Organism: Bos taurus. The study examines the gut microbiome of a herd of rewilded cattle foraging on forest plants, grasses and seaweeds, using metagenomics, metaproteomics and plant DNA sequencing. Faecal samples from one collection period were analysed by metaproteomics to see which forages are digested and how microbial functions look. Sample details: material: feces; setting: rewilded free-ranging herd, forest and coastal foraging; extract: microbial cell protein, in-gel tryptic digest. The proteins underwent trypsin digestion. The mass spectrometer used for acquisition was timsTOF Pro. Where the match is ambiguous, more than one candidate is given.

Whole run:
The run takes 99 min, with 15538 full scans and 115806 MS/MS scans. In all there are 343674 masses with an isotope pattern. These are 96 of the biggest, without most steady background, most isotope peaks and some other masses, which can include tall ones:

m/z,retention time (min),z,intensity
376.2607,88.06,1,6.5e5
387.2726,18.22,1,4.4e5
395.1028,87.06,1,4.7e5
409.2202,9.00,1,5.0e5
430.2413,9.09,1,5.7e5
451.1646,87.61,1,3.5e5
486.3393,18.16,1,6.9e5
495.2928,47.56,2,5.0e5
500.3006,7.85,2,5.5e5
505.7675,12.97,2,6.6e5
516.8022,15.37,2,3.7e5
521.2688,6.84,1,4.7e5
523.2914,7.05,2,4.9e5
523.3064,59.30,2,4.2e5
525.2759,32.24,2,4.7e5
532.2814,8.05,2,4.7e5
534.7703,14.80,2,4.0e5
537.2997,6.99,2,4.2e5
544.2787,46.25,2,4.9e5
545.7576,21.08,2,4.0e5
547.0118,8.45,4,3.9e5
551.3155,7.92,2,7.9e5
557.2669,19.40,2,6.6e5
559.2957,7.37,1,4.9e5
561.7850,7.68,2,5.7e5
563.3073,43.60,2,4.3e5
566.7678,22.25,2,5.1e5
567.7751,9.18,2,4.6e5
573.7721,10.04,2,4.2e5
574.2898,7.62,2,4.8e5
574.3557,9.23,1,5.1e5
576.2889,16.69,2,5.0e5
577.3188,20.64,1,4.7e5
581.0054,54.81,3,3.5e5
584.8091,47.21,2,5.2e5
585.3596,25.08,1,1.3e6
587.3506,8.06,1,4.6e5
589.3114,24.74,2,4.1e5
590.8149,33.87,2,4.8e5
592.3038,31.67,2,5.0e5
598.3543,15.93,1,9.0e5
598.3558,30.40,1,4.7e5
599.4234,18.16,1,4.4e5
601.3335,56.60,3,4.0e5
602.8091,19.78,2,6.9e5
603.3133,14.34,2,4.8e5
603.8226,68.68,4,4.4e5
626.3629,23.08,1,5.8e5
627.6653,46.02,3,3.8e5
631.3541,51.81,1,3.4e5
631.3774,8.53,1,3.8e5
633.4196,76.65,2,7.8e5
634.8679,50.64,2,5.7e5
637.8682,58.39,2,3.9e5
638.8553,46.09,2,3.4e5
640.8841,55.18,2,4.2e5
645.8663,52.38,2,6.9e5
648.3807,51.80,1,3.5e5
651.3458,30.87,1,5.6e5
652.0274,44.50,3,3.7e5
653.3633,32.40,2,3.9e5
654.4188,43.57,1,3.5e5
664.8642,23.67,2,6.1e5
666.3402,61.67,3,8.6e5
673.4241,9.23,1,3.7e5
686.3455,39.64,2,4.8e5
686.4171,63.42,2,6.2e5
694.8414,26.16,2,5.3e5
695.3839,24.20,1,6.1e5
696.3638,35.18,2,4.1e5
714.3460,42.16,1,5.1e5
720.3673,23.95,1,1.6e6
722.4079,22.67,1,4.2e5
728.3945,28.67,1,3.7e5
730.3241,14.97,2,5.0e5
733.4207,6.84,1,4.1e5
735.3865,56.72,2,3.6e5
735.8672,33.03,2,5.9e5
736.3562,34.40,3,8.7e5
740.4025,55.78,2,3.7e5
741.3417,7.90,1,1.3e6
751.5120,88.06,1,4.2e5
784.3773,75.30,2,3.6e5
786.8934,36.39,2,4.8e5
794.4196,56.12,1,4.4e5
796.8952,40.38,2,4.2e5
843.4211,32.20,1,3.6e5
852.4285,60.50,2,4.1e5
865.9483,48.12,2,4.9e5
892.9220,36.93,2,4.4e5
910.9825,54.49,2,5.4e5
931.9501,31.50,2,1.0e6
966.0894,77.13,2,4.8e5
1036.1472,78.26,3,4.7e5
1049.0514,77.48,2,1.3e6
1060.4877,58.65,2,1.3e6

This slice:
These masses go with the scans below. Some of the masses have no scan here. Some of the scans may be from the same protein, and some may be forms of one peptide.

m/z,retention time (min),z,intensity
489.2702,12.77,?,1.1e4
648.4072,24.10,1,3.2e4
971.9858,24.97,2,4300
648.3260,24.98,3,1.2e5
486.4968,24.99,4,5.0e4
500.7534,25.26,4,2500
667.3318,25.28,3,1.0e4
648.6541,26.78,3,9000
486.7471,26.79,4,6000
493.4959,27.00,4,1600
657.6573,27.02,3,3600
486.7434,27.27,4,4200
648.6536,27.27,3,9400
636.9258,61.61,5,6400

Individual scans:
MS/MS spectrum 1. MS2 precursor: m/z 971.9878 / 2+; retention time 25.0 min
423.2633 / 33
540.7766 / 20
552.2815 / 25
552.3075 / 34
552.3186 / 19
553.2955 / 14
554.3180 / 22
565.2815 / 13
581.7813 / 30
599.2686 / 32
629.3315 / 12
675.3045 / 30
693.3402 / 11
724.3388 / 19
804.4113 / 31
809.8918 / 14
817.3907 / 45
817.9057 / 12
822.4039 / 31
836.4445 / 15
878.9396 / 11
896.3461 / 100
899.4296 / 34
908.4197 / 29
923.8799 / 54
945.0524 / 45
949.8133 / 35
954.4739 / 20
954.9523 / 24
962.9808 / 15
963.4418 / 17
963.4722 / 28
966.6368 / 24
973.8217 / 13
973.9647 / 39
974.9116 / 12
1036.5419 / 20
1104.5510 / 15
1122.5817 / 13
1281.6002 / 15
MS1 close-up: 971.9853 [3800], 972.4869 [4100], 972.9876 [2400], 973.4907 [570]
Top candidate: GHRDVQQTLSPGDELYK
P(correct): 99%
Matched peaks: 423.2633 y3; 552.3075 y4; 565.2815 b5; 693.3402 b6; 724.3388 y6; 817.3907 b15++; 908.4197 y8; 962.9808 parent-H2O++; 963.4722 parent-NH3++; 1104.5510 b10-H2O; 1122.5817 b10

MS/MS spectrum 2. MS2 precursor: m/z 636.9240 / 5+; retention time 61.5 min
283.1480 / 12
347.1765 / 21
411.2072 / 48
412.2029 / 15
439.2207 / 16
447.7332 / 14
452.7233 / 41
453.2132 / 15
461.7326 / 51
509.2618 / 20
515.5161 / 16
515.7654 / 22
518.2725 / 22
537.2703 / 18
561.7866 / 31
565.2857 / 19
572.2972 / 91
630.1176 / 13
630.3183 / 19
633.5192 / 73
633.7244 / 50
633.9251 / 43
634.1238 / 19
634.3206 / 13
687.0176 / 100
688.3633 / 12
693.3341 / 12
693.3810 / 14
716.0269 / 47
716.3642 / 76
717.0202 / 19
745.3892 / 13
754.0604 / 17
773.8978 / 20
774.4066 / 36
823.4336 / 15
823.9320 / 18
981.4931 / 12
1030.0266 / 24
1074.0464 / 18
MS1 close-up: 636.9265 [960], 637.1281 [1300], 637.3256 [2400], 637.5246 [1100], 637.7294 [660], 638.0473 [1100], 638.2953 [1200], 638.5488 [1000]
Top candidate: GHRDVQQTLSPGDELYKIIQQW(ox)PHYR
P(correct): 35%
Matched peaks: 283.1480 b5++; 347.1765 b6++; 411.2072 b7++; 452.7233 b8-H2O++; 453.2132 b8-NH3++; 461.7326 b8++; 509.2618 b9-H2O++; 518.2725 b9++; 561.7866 b10++; 565.2857 b5; 572.2972 y4; 630.3183 b12-NH3++; 633.5192 parent-NH3^5; 633.7244 parent-NH3^5 13C; 633.9251 parent-NH3^5 13C2; 634.1238 parent-NH3^5 13C3; 687.0176 y16+++; 693.3341 b6; 716.0269 y17+++; 716.3642 y17+++ 13C; 774.4066 y11++; 981.4931 y15++; 1030.0266 y16++

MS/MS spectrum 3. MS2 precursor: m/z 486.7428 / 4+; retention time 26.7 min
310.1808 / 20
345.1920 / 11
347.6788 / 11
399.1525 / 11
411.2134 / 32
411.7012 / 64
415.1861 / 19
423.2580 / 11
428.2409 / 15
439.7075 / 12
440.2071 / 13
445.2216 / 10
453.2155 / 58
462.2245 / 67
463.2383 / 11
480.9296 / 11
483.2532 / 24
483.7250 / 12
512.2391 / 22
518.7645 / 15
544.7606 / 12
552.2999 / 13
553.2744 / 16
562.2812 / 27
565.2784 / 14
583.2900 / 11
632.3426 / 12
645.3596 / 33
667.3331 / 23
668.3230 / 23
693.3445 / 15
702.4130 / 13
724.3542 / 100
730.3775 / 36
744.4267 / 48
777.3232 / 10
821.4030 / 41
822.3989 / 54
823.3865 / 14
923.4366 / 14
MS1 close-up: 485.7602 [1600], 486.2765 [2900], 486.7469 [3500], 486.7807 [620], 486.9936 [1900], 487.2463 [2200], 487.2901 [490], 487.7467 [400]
Against scan 1, this peptide measures about 0.98 Da heavier. Recurring here: that scan's b5, b6, y3, y4 and y6.
Top candidate: GHRDVQQ(deam)TLSPGDELYK
P(correct): 90%
Runners-up: GHRDVQ(deam)QTLSPGDELYK (prob. 10%)
Matched peaks for the first candidate: 310.1808 y2; 399.1525 int PGDE; 411.2134 y7++; 411.7012 b7++; 415.1861 int GDEL; 423.2580 y3; 453.2155 b8-H2O++; 462.2245 b8++; 512.2391 int PGDEL; 518.7645 b9++; 552.2999 y4; 553.2744 b10-H2O++; 562.2812 b10++; 565.2784 b5; 667.3331 y5; 693.3445 b6; 724.3542 y6; 821.4030 y7; 822.3989 b7; 923.4366 b8

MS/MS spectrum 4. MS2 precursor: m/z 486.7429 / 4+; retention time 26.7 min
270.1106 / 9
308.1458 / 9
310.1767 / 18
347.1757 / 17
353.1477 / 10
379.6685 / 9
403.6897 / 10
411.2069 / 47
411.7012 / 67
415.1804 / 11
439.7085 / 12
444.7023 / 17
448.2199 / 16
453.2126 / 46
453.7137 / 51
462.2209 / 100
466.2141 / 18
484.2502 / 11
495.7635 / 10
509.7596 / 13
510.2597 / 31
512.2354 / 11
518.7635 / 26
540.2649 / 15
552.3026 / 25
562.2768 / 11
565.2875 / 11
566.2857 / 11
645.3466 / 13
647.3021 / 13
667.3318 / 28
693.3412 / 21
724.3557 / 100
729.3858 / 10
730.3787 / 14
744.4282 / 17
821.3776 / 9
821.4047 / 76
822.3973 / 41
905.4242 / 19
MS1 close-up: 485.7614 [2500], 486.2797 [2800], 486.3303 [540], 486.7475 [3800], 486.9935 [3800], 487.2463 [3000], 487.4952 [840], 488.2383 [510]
Same precursor as scan 3 and at about the same time. The peaks in common include scan 3's b9++, b10++, y2, y4, y5, y6, y7 and y7++.
Top candidate: GHRDVQQ(deam)TLSPGDELYK
P(correct): 98%
Matched peaks: 270.1106 int PGD; 310.1767 y2; 347.1757 b6++; 411.2069 y7++; 411.7012 b7++; 415.1804 int GDEL; 453.2126 b8-H2O++; 453.7137 b8-NH3++; 462.2209 b8++; 466.2141 b4; 509.7596 b9-H2O++; 512.2354 int PGDEL; 518.7635 b9++; 552.3026 y4; 562.2768 b10++; 565.2875 b5; 667.3318 y5; 693.3412 b6; 724.3557 y6; 821.4047 y7; 822.3973 b7; 905.4242 b8-H2O

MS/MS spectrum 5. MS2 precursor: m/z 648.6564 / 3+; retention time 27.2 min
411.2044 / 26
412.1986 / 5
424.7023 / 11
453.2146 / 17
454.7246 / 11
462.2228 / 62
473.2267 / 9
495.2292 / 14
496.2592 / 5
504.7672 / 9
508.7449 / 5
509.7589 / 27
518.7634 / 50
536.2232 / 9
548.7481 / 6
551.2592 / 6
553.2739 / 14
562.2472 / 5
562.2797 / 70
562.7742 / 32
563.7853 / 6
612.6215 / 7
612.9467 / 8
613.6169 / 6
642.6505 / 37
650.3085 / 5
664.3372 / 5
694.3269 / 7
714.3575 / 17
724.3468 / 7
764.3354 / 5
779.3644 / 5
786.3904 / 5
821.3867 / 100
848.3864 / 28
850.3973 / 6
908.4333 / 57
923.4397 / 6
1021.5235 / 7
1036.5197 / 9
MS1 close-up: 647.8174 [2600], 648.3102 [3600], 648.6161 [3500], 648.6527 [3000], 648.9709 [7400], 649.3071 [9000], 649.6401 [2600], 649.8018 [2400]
Same neutral mass as scan 4, in a different charge state and at about the same time. A modification may sit on another residue here, which would move the fragments between the two sites. The peaks in common include scan 4's b8++, b9++, b10++, y6 and y7++.
Top candidate: GHRDVQ(deam)QTLSPGDELYK
P(correct): 70%
Runners-up: GHRDVQQ(deam)TLSPGDELYK (prob. 5%)
Matched peaks for the first candidate: 411.2044 y7++; 453.2146 b8-H2O++; 454.7246 y8++; 462.2228 b8++; 509.7589 b9-H2O++; 518.7634 b9++; 553.2739 b10-H2O++; 562.2797 b10++; 642.6505 parent-H2O+++; 650.3085 y5-NH3; 694.3269 b6; 724.3468 y6; 908.4333 y8; 923.4397 b8; 1021.5235 y9; 1036.5197 b9

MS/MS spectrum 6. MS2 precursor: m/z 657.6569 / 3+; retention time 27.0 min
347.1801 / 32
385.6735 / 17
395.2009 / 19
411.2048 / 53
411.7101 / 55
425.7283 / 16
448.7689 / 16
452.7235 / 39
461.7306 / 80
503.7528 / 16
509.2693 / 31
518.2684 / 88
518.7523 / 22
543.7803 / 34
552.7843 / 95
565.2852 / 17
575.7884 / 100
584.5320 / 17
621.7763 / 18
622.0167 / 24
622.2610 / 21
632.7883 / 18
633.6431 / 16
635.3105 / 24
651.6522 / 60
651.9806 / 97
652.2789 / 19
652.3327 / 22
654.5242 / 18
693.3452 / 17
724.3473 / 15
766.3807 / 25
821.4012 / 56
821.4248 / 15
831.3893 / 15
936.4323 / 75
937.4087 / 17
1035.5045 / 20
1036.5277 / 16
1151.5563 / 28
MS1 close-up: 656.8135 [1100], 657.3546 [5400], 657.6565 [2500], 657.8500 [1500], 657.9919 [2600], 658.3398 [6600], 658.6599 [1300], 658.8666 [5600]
Compared with scan 1, this peptide measures about 27.99 Da heavier. Recurring here: scan 1's b5, b6 and y6. Moved by the same mass, divided by the ion's charge: that scan's b15++ to 831.3893.
Top candidate: GHRDVQQTLS(fo)PGDELYK
P(correct): 90%
Matched peaks: 347.1801 b6++; 411.2048 b7++; 411.7101 b7++ 13C; 452.7235 b8-H2O++; 461.7306 b8++; 509.2693 b9-H2O++; 518.2684 b9++; 565.2852 b5; 575.7884 b10++; 651.6522 parent-H2O+++; 651.9806 parent-NH3+++; 693.3452 b6; 724.3473 y6; 821.4012 b7; 831.3893 b15++; 936.4323 y8

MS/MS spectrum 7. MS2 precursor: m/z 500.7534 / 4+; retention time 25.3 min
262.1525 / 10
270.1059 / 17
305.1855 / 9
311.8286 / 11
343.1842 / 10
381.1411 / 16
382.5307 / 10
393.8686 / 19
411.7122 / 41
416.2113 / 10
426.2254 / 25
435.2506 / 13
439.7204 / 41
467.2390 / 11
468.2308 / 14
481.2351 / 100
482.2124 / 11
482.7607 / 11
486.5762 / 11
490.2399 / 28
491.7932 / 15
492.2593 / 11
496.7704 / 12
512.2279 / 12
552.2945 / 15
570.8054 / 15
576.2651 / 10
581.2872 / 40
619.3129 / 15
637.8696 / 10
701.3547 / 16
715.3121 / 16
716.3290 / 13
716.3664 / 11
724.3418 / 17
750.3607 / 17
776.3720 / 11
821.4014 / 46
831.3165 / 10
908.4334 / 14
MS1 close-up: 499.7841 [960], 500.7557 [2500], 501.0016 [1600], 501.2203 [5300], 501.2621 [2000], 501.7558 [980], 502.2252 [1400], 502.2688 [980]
Top candidate: (cam)-GHRDVQQTLSPGDELYK
P(correct): 15%
Runners-up: GH(cam)RDVQQTLSPGDELYK (prob. 15%)
Matched peaks for the first candidate: 270.1059 int PGD; 393.8686 b10+++; 426.2254 b11+++; 439.7204 b7++; 481.2351 b8-H2O++; 490.2399 b8++; 552.2945 y4; 581.2872 b10-H2O++; 716.3290 b13-NH3++; 724.3418 y6; 750.3607 b6; 821.4014 y7; 908.4334 y8

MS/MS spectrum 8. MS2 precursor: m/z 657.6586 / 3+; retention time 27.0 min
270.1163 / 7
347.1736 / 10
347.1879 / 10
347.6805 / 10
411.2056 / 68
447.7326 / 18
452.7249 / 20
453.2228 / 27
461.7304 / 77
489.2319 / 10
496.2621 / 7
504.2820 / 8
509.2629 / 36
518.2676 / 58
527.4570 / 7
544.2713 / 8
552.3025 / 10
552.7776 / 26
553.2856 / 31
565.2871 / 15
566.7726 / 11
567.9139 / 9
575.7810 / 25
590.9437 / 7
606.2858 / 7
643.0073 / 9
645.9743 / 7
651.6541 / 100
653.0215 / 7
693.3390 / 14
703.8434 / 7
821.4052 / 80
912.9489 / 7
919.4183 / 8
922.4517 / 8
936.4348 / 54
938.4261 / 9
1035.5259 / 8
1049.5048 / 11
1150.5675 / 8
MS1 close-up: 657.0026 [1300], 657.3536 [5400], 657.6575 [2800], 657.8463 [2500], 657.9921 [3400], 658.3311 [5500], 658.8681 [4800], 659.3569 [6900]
Top candidate: GHRDVQQTLS(fo)PGDELYK
P(correct): 40%
Matched peaks: 347.1736 b6++; 411.2056 b7++; 452.7249 b8-H2O++; 453.2228 b8-NH3++; 461.7304 b8++; 509.2629 b9-H2O++; 518.2676 b9++; 552.3025 y4; 565.2871 b5; 566.7726 b10-H2O++; 575.7810 b10++; 651.6541 parent-H2O+++; 693.3390 b6; 703.8434 y12++; 821.4052 b7; 919.4183 y8-NH3; 922.4517 b8; 936.4348 y8; 1035.5259 b9; 1049.5048 y9; 1150.5675 b10

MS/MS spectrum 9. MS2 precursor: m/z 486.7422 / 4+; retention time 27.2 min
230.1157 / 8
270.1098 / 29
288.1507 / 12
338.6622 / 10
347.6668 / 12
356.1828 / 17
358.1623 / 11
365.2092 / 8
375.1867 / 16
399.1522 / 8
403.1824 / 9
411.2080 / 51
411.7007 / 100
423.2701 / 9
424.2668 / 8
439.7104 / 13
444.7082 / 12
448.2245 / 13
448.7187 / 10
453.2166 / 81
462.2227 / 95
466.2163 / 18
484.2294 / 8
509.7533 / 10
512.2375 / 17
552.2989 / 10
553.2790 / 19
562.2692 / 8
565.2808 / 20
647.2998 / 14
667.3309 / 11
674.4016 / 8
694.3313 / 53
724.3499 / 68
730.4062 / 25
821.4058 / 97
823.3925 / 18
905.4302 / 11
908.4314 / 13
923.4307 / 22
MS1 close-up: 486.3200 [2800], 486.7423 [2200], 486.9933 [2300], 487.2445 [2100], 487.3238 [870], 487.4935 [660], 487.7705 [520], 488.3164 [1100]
The same precursor as scan 3 and at about the same time. A modification may sit on another residue here, which would move the fragments between the two sites. Shared peaks include scan 3's b8, b8++, b10++, y4, y5, y6, y7 and y7++.
Top candidate: GHRDVQ(deam)QTLSPGDELYK
P(correct): 95%
Matched peaks: 230.1157 int QT; 270.1098 int PGD; 338.6622 b6-H2O++; 347.6668 b6++; 358.1623 int DEL; 375.1867 b10+++; 399.1522 int PGDE; 403.1824 b7-NH3++; 411.2080 y7++; 411.7007 b7++; 453.2166 b8-H2O++; 462.2227 b8++; 466.2163 b4; 509.7533 b9-H2O++; 512.2375 int PGDEL; 552.2989 y4; 553.2790 b10-H2O++; 562.2692 b10++; 565.2808 b5; 667.3309 y5; 694.3313 b6; 724.3499 y6; 821.4058 y7; 905.4302 b8-H2O; 908.4314 y8; 923.4307 b8

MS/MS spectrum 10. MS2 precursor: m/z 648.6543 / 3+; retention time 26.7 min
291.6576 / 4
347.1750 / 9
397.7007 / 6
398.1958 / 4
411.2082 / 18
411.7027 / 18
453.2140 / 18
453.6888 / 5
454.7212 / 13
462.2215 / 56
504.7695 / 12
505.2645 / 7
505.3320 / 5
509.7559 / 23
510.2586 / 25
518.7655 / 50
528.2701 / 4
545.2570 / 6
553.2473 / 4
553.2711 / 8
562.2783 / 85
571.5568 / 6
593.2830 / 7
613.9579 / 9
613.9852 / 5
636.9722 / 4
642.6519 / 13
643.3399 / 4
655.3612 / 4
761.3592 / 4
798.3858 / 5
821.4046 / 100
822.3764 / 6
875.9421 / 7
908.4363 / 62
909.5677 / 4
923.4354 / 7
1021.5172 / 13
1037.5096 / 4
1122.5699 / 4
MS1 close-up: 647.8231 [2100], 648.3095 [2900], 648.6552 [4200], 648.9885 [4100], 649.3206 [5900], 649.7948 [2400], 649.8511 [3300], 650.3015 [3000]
Same neutral mass as scan 3, in a different charge state and at about the same time. Shared peaks include scan 3's b7++, b8, b8++, b9++, b10++, y7 and y7++.
Top candidate: GHRDVQQ(deam)TLSPGDELYK
P(correct): 70%
Runners-up: GHRDVQ(deam)QTLSPGDELYK (prob. 15%)
Matched peaks for the first candidate: 347.1750 b6++; 411.2082 y7++; 411.7027 b7++; 453.2140 b8-H2O++; 454.7212 y8++; 462.2215 b8++; 509.7559 b9-H2O++; 510.2586 b9-H2O++ 13C; 518.7655 b9++; 553.2711 b10-H2O++; 562.2783 b10++; 642.6519 parent-H2O+++; 761.3592 b14++; 821.4046 y7; 822.3764 b7; 908.4363 y8; 923.4354 b8; 1021.5172 y9; 1122.5699 y10

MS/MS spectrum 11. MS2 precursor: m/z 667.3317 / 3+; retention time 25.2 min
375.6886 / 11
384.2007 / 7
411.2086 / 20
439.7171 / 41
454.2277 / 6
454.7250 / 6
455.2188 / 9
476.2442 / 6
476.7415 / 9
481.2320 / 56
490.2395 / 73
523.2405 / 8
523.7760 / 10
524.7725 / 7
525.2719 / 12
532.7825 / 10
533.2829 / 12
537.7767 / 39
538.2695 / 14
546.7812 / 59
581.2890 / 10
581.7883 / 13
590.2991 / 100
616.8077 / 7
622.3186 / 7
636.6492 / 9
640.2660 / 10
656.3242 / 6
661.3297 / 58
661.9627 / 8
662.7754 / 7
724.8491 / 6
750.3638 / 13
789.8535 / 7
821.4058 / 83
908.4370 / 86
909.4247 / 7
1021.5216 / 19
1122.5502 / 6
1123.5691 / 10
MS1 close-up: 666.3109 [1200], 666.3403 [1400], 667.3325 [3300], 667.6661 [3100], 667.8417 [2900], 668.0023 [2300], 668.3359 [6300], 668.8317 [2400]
Top candidate: GH(cam)RDVQQTLSPGDELYK
P(correct): 15%
Runners-up: (cam)-GHRDVQQTLSPGDELYK (prob. 10%)
Matched peaks for the first candidate: 375.6886 b6++; 411.2086 y7++; 439.7171 b7++; 454.7250 y8++; 481.2320 b8-H2O++; 490.2395 b8++; 523.2405 b4; 537.7767 b9-H2O++; 538.2695 b9-NH3++; 546.7812 b9++; 581.2890 b10-H2O++; 581.7883 b10-NH3++; 590.2991 b10++; 616.8077 y11-H2O++; 661.3297 parent-H2O+++; 724.8491 b13++; 750.3638 b6; 821.4058 y7; 908.4370 y8; 1021.5216 y9

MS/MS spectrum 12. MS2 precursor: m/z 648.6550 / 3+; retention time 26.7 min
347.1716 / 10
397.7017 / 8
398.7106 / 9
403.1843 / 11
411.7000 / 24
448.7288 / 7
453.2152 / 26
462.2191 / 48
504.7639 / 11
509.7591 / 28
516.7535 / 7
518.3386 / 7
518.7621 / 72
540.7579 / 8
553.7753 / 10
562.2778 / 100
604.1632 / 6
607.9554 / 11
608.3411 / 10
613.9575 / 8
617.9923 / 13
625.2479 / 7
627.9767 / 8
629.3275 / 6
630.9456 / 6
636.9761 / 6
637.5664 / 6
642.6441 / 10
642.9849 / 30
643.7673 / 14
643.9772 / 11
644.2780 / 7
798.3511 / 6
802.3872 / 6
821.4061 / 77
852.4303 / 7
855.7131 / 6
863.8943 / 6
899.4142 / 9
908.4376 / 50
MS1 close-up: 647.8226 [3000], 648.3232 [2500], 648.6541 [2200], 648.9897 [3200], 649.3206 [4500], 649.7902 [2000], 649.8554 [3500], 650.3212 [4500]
Same neutral mass as scan 4, in a different charge state and at about the same time. The peaks in common include scan 4's b6++, b7++, b8++, b9++, b10++ and y7.
Top candidate: GHRDVQQ(deam)TLSPGDELYK
P(correct): 55%
Runners-up: GHRDVQ(deam)QTLSPGDELYK (prob. 30%)
Matched peaks for the first candidate: 347.1716 b6++; 403.1843 b7-NH3++; 411.7000 b7++; 453.2152 b8-H2O++; 462.2191 b8++; 509.7591 b9-H2O++; 518.7621 b9++; 562.2778 b10++; 642.6441 parent-H2O+++; 642.9849 parent-NH3+++; 821.4061 y7; 899.4142 b16++; 908.4376 y8

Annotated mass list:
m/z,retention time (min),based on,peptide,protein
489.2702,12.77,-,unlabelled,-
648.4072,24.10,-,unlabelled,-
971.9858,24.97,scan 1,GHRDVQQTLSPGDELYK,PGLYRP1
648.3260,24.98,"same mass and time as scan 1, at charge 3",GHRDVQQTLSPGDELYK,PGLYRP1
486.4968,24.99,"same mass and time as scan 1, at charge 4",GHRDVQQTLSPGDELYK,PGLYRP1
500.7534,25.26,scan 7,(cam)-GHRDVQQTLSPGDELYK (only a guess),"PGLYRP1, if the peptide is right"
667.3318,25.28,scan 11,GH(cam)RDVQQTLSPGDELYK (only a guess),"PGLYRP1, if the peptide is right"
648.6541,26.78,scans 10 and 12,GHRDVQQ(deam)TLSPGDELYK (site uncertain),PGLYRP1
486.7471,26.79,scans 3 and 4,GHRDVQQ(deam)TLSPGDELYK,PGLYRP1
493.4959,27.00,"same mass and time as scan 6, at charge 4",GHRDVQQTLS(fo)PGDELYK,PGLYRP1
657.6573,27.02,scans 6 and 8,GHRDVQQTLS(fo)PGDELYK,PGLYRP1
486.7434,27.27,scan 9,GHRDVQ(deam)QTLSPGDELYK,PGLYRP1
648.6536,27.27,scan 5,GHRDVQ(deam)QTLSPGDELYK (uncertain),"PGLYRP1, if the peptide is right"
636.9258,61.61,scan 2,GHRDVQQTLSPGDELYKIIQQW(ox)PHYR (only a guess),"PGLYRP1, if the peptide is right"